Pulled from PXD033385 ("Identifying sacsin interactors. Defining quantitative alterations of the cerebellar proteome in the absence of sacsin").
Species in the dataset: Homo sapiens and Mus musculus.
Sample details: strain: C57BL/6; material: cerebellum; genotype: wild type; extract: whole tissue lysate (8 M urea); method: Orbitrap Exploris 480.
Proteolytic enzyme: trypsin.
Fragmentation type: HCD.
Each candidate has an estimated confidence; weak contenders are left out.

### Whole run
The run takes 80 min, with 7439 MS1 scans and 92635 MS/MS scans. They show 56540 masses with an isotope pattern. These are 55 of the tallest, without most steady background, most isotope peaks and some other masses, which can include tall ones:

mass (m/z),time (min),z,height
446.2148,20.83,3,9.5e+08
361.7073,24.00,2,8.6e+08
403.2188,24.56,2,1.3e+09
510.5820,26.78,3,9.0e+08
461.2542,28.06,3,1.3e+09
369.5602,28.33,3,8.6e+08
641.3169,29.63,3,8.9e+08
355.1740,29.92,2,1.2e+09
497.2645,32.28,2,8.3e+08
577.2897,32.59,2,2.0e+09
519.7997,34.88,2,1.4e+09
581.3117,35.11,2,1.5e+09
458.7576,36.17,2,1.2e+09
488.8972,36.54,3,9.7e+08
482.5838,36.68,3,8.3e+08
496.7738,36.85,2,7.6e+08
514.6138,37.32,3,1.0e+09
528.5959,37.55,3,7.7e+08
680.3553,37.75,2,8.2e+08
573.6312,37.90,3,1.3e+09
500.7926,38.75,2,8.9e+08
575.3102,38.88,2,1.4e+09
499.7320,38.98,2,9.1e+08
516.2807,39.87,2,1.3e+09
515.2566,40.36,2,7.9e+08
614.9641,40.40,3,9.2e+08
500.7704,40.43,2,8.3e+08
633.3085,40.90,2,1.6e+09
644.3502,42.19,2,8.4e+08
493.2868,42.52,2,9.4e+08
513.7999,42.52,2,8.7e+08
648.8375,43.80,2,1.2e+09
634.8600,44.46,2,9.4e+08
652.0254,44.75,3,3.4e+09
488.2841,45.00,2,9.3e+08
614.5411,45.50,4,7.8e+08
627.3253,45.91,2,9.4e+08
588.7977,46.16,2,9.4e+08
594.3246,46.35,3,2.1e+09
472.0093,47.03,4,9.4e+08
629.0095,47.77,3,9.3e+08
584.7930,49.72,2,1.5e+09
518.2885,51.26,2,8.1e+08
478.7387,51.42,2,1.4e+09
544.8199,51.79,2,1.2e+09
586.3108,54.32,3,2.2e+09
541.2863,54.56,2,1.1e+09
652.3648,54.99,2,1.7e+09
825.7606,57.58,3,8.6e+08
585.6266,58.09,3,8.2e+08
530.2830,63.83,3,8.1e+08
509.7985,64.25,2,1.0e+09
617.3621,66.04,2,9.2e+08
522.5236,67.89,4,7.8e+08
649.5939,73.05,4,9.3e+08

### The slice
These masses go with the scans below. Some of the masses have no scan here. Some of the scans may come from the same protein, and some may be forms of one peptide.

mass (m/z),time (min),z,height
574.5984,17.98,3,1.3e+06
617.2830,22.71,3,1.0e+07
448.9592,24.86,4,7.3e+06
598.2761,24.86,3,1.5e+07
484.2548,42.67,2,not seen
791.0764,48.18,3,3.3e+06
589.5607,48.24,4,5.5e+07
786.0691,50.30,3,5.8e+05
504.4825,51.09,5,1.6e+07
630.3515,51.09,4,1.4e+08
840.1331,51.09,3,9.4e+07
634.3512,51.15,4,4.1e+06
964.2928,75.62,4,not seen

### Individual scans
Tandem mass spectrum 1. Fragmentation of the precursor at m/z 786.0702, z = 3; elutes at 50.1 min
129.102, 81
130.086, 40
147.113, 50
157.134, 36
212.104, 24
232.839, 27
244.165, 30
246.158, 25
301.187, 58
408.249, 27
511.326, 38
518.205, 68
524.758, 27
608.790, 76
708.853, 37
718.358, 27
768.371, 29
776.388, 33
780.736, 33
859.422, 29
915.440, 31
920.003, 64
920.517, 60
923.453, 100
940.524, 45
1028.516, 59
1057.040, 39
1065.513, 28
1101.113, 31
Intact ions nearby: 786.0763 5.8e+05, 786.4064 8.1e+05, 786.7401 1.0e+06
Ion assignments:
147.113: y1 +K
244.165: y2 +P
301.187: y3 +G
511.326: y5 +PI
940.524: y9
920.003: y17++
518.205: b4
608.790: b10++
708.853: b12++ +SL
859.422: b15++ +PGF
923.453: b16++ +Q
1028.516: b18++ +PI
1057.040: b19++ +G
129.102: y1-H2O
130.086: y1-NH3
Possible identities: {"RMDDQRVTVN(+0.98)SLPGFQPIGPK": "80%", "RMDDQ(+0.98)RVTVNSLPGFQPIGPK": "10%"}
These differ only in where the modification sits.
From: Purkinje cell protein 2 (Pcp2, P12660)

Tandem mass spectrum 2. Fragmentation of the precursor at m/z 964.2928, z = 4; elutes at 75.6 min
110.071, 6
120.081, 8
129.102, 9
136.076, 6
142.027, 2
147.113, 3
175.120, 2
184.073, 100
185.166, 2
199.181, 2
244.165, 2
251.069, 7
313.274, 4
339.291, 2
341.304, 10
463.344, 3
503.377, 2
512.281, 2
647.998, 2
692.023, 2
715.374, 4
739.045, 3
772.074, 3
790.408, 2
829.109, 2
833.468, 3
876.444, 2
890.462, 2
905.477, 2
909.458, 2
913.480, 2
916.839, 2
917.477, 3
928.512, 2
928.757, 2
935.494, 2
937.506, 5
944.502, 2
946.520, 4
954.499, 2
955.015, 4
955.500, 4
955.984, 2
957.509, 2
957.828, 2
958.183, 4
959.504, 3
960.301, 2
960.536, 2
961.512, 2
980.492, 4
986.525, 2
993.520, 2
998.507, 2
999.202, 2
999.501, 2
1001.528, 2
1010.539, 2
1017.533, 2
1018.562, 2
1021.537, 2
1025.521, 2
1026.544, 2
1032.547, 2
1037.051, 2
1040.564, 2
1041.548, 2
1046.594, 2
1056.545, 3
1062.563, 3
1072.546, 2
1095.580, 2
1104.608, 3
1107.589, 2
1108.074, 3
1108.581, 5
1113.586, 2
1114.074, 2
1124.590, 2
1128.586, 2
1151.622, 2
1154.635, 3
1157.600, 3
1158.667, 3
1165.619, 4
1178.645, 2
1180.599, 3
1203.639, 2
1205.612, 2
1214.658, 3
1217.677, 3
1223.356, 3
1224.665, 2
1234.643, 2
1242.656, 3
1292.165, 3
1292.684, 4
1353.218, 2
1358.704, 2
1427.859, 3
Ion assignments:
147.113: y1 +K
244.165: y2 +P
512.281: y5 +PGN
833.468: y8 +AIH
1427.859: y14
1001.528: b10
980.492: b18++
1037.051: b19++ +I
1072.546: b20++ +A
715.374: b20+++
1108.074: b21++ +A
739.045: b21+++
1157.600: b22++ +V
772.074: b22+++
1242.656: b24++ +LG
129.102: y1-H2O
1205.612: b23-NH3++
110.071: imm(H)
136.076: imm(Y)
1108.581: b21++ iso1
Possible identities: {"ASGRLGTRAMVYYMSTTIIAAVLGVILVLAIHPGNPK": "90%"}
From: Excitatory amino acid transporter 2 (Slc1a2, P43006)

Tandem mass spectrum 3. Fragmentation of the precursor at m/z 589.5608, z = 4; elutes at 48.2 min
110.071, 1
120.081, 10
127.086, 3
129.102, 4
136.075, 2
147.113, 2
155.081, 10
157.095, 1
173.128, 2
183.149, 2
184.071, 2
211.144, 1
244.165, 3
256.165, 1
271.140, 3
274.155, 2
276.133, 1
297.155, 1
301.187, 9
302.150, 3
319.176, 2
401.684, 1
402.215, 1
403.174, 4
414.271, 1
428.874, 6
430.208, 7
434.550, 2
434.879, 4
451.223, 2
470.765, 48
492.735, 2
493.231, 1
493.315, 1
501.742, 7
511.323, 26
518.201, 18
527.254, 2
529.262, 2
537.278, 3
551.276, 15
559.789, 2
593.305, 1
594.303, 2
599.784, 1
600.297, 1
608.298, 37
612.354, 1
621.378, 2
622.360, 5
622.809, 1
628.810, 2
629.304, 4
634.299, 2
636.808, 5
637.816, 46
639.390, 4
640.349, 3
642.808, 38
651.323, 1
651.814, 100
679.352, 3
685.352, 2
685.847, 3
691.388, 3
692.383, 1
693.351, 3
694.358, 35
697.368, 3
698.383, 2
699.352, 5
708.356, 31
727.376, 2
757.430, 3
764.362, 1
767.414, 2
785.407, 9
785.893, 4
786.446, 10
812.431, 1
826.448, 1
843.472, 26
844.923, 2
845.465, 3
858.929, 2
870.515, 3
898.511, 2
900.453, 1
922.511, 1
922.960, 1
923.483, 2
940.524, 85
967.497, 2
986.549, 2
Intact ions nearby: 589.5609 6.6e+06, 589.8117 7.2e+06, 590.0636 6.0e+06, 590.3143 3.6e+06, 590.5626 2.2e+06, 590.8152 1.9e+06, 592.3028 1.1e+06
Ion assignments:
147.113: y1 +K
244.165: y2 +P
301.187: y3 +G
414.271: y4 +I
511.323: y5 +P
256.165: y5++
786.446: y7 +FQ
843.472: y8 +G
940.524: y9 +P
470.765: y9++
403.174: b3 +RMD
518.201: b4 +D
401.684: b6++ +QR
451.223: b7++ +V
501.742: b8++ +T
551.276: b9++ +V
608.298: b10++ +N
651.814: b11++ +S
434.879: b11+++
708.356: b12++ +L
858.929: b15++ +PGF
922.960: b16++ +Q
129.102: y1-H2O
622.360: y6-NH3
826.448: y8-NH3
492.735: b8-H2O++
493.231: b8-NH3++
599.784: b10-NH3++
642.808: b11-H2O++
699.352: b12-H2O++
127.086: int(PG-CO)
155.081: int(PG)
183.149: int(LP-CO)
211.144: int(LP)
276.133: int(FQ)
302.150: int(PGF)
430.208: int(PGFQ)
640.349: int(PGFQPI)
120.081: imm(F)
Possible identities: {"RMDDQRVTVNSLPGFQPIGPK": "99%"}
From: Purkinje cell protein 2 (Pcp2, P12660)

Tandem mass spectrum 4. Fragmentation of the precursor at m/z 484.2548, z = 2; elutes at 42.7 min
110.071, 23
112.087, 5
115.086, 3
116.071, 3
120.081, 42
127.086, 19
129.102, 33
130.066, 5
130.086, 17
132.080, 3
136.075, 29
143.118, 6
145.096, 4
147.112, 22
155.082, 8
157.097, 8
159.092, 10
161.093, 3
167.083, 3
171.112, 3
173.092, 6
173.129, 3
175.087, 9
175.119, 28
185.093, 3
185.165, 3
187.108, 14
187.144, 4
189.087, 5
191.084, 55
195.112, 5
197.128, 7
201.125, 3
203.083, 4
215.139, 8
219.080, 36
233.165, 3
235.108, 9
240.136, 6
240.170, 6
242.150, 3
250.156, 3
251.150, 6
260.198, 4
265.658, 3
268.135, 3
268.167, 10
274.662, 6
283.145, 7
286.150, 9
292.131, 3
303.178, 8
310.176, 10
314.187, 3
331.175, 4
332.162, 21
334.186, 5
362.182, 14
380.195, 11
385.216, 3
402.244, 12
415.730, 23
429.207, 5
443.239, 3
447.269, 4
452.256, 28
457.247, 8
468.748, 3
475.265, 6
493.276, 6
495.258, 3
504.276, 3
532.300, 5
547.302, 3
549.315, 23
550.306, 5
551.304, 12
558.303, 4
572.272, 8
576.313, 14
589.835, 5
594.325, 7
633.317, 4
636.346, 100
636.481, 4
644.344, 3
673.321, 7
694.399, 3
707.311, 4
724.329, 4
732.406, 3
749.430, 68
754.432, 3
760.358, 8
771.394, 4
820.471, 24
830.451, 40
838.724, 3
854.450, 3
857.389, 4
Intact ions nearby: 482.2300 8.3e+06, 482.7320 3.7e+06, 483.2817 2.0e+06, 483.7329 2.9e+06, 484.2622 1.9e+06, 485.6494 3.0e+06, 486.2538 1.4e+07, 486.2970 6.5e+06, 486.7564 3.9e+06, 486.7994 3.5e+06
Ion assignments:
175.119: y1 +R
303.178: y2 +Q
402.244: y3 +V
549.315: y4 +F
636.346: y5 +S
749.430: y6 +L
820.471: y7 +A
219.080: b2 +M(+15.99)A
332.162: b3 +L
286.150: y2-NH3
385.216: y3-NH3
732.406: y6-NH3
155.082: b2-CH4SO
268.167: b3-CH4SO
191.084: a2
452.256: p-CH4SO++
112.087: imm(R-NH3)
120.081: imm(F)
Possible identities: {"M(+15.99)ALSFVQR": "99%"}
From: COP9 signalosome complex subunit 1 (Gps1, Q99LD4)
Likely interfering peptide: EIHLTPSTDFYK [z=3] - y1 147.112, y2 310.176, b3 380.195, y3 457.247, b4 493.276, y4 572.272, b5 594.325, y5 673.321

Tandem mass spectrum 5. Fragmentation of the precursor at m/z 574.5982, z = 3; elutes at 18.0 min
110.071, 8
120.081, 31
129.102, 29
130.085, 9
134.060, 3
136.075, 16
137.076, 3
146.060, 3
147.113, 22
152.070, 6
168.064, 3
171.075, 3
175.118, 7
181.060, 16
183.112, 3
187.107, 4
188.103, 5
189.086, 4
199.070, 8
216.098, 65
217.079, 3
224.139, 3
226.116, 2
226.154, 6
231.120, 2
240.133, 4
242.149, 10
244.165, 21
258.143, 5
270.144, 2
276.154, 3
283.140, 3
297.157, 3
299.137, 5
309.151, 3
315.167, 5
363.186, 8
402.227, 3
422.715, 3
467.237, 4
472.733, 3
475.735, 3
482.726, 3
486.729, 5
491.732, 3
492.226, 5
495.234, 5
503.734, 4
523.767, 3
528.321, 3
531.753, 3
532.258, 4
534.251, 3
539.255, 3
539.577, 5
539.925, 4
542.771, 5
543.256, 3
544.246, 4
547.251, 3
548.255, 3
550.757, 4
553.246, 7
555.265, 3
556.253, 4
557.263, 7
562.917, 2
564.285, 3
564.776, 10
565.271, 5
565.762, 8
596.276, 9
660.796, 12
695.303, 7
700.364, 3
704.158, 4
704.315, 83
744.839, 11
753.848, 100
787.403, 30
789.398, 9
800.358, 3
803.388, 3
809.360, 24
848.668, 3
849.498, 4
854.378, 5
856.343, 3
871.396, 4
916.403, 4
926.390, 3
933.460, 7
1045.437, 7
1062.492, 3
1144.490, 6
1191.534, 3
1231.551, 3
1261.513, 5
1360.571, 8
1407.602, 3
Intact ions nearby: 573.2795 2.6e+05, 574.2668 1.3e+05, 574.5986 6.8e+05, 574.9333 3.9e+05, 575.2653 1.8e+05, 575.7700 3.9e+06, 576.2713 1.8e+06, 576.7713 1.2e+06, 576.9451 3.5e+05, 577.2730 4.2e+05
Ion assignments:
147.113: y1 +K
276.154: y2 +E
363.186: y3 +S
492.226: y4 +E
933.460: y8
467.237: y8++
1062.492: y9 +E
531.753: y9++
1191.534: y10 +E
596.276: y10++
660.796: y11++ +E
1407.602: y12 +S
704.315: y12++
753.848: y13++ +V
216.098: b2 +SQ
315.167: b3 +V
129.102: y1-H2O
130.085: y1-NH3
258.143: y2-H2O
695.303: y12-H2O++
744.839: y13-H2O++
809.360: y14-NH3++
199.070: b2-NH3
297.157: b3-H2O
188.103: a2
187.107: int(VS)
189.086: int(SE-CO)
217.079: int(SE)
532.258: y9++ iso1
Possible identities: {"SQVSEEEGREVESEK": "99%"}
From: Protein 4.1 (Epb41, P48193)

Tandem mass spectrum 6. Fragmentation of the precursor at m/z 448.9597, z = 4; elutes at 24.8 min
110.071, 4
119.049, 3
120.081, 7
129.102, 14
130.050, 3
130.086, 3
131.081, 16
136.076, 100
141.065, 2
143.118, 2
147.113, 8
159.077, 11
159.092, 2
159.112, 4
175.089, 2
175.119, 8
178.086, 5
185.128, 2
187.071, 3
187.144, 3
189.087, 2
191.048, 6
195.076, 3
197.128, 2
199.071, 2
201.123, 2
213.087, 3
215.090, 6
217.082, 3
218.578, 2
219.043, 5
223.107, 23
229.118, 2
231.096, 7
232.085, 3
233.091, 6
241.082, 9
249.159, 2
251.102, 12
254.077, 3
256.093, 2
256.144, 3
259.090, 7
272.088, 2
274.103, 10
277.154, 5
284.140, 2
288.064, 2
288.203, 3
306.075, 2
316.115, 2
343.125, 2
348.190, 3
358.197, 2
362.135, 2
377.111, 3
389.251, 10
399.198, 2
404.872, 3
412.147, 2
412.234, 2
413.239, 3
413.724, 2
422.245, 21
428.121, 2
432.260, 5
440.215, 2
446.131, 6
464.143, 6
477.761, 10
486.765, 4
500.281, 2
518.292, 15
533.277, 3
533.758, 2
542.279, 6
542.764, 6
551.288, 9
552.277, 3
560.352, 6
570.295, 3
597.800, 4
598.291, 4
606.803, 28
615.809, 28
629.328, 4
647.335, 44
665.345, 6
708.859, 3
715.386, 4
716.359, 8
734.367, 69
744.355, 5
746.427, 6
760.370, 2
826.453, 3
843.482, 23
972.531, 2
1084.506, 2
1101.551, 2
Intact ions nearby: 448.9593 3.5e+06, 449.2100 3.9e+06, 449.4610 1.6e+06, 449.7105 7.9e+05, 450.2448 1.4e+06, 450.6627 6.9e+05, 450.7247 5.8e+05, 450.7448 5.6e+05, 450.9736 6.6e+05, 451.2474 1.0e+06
Ion assignments:
147.113: y1 +K
432.260: y3 +RE
560.352: y4 +K
746.427: y5 +W
843.482: y6 +P
422.245: y6++
972.531: y7 +E
486.765: y7++
551.288: y8++ +E
615.809: y9++ +E
665.345: y10++ +V
708.859: y11++ +S
760.370: y12++ +C
159.077: b2 +SA
274.103: b3 +D
377.111: b4 +C
464.143: b5 +S
129.102: y1-H2O
130.086: y1-NH3
826.453: y6-NH3
413.239: y6-H2O++
477.761: y7-H2O++
542.279: y8-H2O++
606.803: y9-H2O++
141.065: b2-H2O
256.093: b3-H2O
446.131: b5-H2O
131.081: a2
288.064: int(DCS-H2O)
306.075: int(DCS)
412.234: int(PWK)
159.092: imm(W)
Possible identities: {"SADCSVEEEPWKREK": "99%"}
From: Excitatory amino acid transporter 2 (Slc1a2, P43006)

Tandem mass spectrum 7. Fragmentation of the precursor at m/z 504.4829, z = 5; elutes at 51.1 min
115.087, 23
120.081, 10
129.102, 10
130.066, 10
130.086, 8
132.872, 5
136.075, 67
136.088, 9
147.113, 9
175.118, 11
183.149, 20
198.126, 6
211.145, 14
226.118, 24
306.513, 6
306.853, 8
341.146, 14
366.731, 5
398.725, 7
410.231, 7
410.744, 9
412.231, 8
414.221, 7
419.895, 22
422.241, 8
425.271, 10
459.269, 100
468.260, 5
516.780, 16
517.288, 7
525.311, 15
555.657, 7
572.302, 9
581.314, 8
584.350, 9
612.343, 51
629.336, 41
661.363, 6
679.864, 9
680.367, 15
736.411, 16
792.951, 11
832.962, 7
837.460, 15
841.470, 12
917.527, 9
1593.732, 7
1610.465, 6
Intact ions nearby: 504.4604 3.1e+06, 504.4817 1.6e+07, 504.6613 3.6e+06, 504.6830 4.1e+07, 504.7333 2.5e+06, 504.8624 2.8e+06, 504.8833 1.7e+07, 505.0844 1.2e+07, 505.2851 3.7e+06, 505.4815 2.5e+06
Ion assignments:
175.118: y1 +R
410.744: y7++
917.527: y8 +P
459.269: y8++
306.513: y8+++
516.780: y9++ +D
629.336: y11++ +PQ
419.895: y11+++
679.864: y12++ +T
736.411: y13++ +L
792.951: y14++ +L
841.470: y15++ +P
412.231: b4
525.311: b5 +L
612.343: b6 +S
837.460: b8 +PQ
572.302: y10-NH3++
832.962: y15-NH3++
410.231: b8-H2O++
584.350: a6
183.149: int(PL-CO)
198.126: int(PQ-CO)
211.145: int(PL)
226.118: int(PQ)
341.146: int(PQD)
120.081: imm(F)
Possible identities: {"RPGTLSPQPLLTPQDPAALSFRR": "99%"}
From: Purkinje cell protein 2 (Pcp2, P12660)

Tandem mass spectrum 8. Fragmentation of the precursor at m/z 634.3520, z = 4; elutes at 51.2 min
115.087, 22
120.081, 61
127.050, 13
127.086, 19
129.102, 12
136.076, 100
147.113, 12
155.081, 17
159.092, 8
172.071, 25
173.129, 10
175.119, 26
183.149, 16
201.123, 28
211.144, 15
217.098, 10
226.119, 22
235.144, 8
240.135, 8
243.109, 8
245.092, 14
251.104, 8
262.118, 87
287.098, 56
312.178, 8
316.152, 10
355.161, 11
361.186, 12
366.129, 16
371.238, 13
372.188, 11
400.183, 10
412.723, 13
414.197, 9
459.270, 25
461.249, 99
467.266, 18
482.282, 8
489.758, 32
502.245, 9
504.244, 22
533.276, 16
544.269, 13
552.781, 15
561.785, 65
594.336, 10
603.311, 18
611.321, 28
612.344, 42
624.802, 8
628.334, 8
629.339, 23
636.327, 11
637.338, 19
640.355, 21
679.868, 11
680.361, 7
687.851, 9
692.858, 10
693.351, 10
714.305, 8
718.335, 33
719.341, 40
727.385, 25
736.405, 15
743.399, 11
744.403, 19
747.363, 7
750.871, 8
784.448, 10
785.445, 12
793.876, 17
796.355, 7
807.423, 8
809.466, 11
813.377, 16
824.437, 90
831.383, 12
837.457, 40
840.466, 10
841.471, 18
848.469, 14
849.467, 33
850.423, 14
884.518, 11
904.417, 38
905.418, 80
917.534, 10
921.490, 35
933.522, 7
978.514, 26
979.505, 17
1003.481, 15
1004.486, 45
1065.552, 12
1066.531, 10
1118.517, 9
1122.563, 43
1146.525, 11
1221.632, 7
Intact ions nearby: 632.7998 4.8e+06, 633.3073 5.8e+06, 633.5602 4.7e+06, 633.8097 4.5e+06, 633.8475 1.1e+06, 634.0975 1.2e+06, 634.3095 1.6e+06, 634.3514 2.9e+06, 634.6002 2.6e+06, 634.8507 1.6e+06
Ion assignments:
175.119: y1 +R
917.534: y8
459.270: y8++
629.339: y11++ +PQD
679.868: y12++ +T
736.405: y13++ +L
849.467: y15++ +P(+15.99)L
612.344: b6
837.457: b8 +PQ
840.466: y15-H2O++
594.336: b6-H2O
809.466: a8
120.081: imm(F)
Possible identities: {"RPGTLSPQP(+15.99)LLTPQDPAALSFRR": "25%", "RPGTLSPQPLLTP(+15.99)QDPAALSFRR": "5%", "RPGTLSPQPLLTPQDP(+15.99)AALSFRR": "5%"}
These differ only in where the modification sits.
From: Purkinje cell protein 2 (Pcp2, P12660), if the peptide is right

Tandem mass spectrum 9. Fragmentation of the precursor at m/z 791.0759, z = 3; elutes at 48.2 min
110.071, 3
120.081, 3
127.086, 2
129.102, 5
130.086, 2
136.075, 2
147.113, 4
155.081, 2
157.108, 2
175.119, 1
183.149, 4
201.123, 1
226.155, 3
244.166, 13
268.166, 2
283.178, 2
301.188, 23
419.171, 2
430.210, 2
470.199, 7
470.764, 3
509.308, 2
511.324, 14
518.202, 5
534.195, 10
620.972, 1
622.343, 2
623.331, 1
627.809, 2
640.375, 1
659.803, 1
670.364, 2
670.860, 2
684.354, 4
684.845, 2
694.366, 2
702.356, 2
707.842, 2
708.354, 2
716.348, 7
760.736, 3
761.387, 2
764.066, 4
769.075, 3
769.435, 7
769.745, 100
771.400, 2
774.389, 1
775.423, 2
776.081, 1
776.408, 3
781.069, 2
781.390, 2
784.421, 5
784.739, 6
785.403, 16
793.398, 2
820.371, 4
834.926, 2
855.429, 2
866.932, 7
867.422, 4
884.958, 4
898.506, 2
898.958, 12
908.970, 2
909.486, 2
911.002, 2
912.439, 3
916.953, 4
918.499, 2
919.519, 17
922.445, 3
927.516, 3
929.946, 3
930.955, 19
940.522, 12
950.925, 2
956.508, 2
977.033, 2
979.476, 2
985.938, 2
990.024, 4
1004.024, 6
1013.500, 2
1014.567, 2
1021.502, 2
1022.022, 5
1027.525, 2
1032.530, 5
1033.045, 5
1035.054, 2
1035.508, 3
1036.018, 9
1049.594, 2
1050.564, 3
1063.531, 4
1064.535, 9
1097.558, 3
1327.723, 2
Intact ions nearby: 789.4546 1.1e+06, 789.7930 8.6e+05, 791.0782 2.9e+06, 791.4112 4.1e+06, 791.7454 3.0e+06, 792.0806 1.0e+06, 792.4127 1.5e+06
Relative to scan 3, the neutral mass is about 15.99 Da heavier. Recurring here: scan 3's y1, y2, y3, y5, y9 and y9++. Shifted by that mass, divided by the ion's charge: scan 3's b3 to 419.171, b4 to 534.195, b11++ to 659.803, b12++ to 716.348, b15++ to 866.932.
Ion assignments:
147.113: y1 +K
244.166: y2 +P
301.188: y3 +G
511.324: y5 +PI
940.522: y9
470.764: y9++
919.519: y17++
977.033: y18++ +D
419.171: b3 +RM(+15.99)D
534.195: b4 +D
659.803: b11++
716.348: b12++ +L
793.398: b14++ +PG
866.932: b15++ +F
930.955: b16++ +Q
979.476: b17++ +P
1036.018: b18++ +I
1064.535: b19++ +G
129.102: y1-H2O
130.086: y1-NH3
226.155: y2-H2O
283.178: y3-H2O
769.435: y7-NH3
911.002: y17-NH3++
470.199: b4-CH4SO
707.842: b12-NH3++
922.445: b16-NH3++
1027.525: b18-NH3++
769.745: p-CH4SO+++
785.403: p-NH3+++
268.166: int(LPG)
430.210: int(PGFQ)
120.081: imm(F)
Possible identities: {"RM(+15.99)DDQRVTVNSLPGFQPIGPK": "99%"}
From: Purkinje cell protein 2 (Pcp2, P12660)

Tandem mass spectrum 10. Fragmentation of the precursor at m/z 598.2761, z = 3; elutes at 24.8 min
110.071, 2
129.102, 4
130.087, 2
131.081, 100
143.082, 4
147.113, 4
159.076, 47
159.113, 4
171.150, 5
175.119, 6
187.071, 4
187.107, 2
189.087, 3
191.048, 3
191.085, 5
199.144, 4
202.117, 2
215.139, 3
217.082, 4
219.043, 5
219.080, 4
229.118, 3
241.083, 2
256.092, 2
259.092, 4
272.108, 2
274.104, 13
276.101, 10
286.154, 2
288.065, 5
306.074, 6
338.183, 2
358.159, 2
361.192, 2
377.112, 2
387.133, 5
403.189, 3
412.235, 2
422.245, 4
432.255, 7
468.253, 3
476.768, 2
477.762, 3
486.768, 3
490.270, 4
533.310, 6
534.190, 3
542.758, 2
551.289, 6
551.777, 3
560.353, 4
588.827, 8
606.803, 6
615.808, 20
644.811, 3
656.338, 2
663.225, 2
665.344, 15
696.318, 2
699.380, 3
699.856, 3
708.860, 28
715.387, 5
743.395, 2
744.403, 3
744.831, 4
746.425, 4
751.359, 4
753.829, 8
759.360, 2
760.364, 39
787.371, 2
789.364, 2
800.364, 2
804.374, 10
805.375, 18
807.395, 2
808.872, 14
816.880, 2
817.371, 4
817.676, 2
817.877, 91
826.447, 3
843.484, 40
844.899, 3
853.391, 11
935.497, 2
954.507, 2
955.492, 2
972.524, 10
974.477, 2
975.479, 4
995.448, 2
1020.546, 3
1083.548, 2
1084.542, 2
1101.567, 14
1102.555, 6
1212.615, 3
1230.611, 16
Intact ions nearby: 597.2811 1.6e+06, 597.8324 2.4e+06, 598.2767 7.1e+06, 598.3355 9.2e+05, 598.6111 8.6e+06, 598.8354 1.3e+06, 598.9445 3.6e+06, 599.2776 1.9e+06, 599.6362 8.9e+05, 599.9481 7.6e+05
The same neutral mass as scan 6, at another charge and at about the same time. Recurring here: that scan's y6++, y7, y7++, y8++, y9++, y10++, y11++ and y12++.
Ion assignments:
147.113: y1 +K
432.255: y3 +RE
560.353: y4 +K
746.425: y5 +W
843.484: y6 +P
422.245: y6++
972.524: y7 +E
486.768: y7++
1101.567: y8 +E
551.289: y8++
1230.611: y9 +E
615.808: y9++
665.344: y10++ +V
708.860: y11++ +S
760.364: y12++ +C
817.877: y13++ +D
853.391: y14++ +A
159.076: b2 +SA
274.104: b3 +D
377.112: b4 +C
129.102: y1-H2O
130.087: y1-NH3
954.507: y7-H2O
955.492: y7-NH3
477.762: y7-H2O++
1083.548: y8-H2O
1084.542: y8-NH3
606.803: y9-H2O++
656.338: y10-H2O++
699.856: y11-H2O++
751.359: y12-H2O++
808.872: y13-H2O++
256.092: b3-H2O
131.081: a2
159.113: int(SV-CO)
187.071: int(AD)
187.107: int(SV)
191.048: int(CS)
219.043: int(DC)
229.118: int(VE)
241.083: int(EE-H2O)
259.092: int(EE)
288.065: int(DCS-H2O)
306.074: int(DCS)
358.159: int(VEE)
412.235: int(PWK)
Possible identities: {"SADCSVEEEPWKREK": "99%"}
From: Excitatory amino acid transporter 2 (Slc1a2, P43006)

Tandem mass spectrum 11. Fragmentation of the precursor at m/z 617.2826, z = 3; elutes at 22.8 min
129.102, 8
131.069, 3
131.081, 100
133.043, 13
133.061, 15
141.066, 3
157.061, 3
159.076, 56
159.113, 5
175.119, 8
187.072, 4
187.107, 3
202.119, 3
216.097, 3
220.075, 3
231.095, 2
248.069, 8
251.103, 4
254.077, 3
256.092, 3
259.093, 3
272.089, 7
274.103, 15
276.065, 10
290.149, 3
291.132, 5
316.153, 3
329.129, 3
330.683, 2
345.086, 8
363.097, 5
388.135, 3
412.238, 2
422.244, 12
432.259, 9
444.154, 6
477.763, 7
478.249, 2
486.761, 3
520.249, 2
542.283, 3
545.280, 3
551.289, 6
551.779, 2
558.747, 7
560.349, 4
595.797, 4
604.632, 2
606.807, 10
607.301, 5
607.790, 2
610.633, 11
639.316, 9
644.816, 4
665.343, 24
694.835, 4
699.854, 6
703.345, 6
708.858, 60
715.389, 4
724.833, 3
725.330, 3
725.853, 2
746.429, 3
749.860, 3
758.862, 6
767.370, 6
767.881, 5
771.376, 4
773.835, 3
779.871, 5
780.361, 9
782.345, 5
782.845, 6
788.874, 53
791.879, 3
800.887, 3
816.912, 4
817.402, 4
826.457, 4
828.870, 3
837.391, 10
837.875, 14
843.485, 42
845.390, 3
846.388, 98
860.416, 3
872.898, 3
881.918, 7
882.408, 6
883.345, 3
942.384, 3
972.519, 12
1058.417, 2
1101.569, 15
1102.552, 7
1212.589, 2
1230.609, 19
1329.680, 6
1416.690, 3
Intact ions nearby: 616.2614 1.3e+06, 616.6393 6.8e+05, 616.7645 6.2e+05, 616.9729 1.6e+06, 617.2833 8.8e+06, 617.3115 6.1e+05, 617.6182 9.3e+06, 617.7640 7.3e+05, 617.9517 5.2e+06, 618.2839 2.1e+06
Against scan 6, the neutral mass is about 57.02 Da heavier. Recurring here: scan 6's y5, y6, y6++, y7, y7++, y8++, y10++ and y11++. Shifted by that mass, divided by the ion's charge: scan 6's y12++ to 788.874.
Ion assignments:
432.259: y3 +REK
560.349: y4 +K
746.429: y5 +W
843.485: y6 +P
422.244: y6++
972.519: y7 +E
486.761: y7++
1101.569: y8 +E
551.289: y8++
1230.609: y9 +E
1329.680: y10 +V
665.343: y10++
708.858: y11++ +S
788.874: y12++ +C(+57.02)
846.388: y13++ +D
159.076: b2 +SA
274.103: b3 +D
129.102: y1-H2O
826.457: y6-NH3
477.763: y7-H2O++
478.249: y7-NH3++
542.283: y8-H2O++
1212.589: y9-H2O
606.807: y9-H2O++
607.301: y9-NH3++
699.854: y11-H2O++
779.871: y12-H2O++
780.361: y12-NH3++
837.875: y13-NH3++
872.898: y14-H2O++
141.066: b2-H2O
256.092: b3-H2O
131.081: a2
159.113: int(SV-CO)
187.072: int(AD)
187.107: int(SV)
220.075: int(C(+57.02)S-CO)
231.095: int(EE-CO)
248.069: int(C(+57.02)S)
259.093: int(EE)
276.065: int(DC(+57.02))
345.086: int(DC(+57.02)S-H2O)
363.097: int(DC(+57.02)S)
388.135: int(EEE)
133.043: imm(C(cam))
Possible identities: {"SADC(+57.02)SVEEEPWKREK": "99%"}
From: Excitatory amino acid transporter 2 (Slc1a2, P43006)

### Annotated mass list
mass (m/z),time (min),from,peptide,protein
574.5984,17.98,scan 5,SQVSEEEGREVESEK,Epb41
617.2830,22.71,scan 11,SADC(+57.02)SVEEEPWKREK,Slc1a2
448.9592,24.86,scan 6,SADCSVEEEPWKREK,Slc1a2
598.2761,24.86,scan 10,SADCSVEEEPWKREK,Slc1a2
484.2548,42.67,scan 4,M(+15.99)ALSFVQR,Gps1
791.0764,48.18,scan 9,RM(+15.99)DDQRVTVNSLPGFQPIGPK,Pcp2
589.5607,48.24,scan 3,RMDDQRVTVNSLPGFQPIGPK,Pcp2
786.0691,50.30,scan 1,RMDDQRVTVN(+0.98)SLPGFQPIGPK (site uncertain),Pcp2
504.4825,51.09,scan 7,RPGTLSPQPLLTPQDPAALSFRR,Pcp2
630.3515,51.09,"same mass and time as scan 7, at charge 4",RPGTLSPQPLLTPQDPAALSFRR,Pcp2
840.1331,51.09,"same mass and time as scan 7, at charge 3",RPGTLSPQPLLTPQDPAALSFRR,Pcp2
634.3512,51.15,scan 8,RPGTLSPQP(+15.99)LLTPQDPAALSFRR (only a guess),"Pcp2, if the peptide is right"
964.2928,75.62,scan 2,ASGRLGTRAMVYYMSTTIIAAVLGVILVLAIHPGNPK,Slc1a2

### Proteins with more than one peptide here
- Scans 1, 3, 7 and 9: 2 peptides of Purkinje cell protein 2 (Pcp2, P12660). These scans cover residues 61-81 and 87-109 of its 120 residues. Scan 8 may belong here too.
- Scans 2, 6, 10 and 11: 2 peptides of Excitatory amino acid transporter 2 (Slc1a2, P43006). These scans cover residues 112-148 and 558-572 of its 572 residues.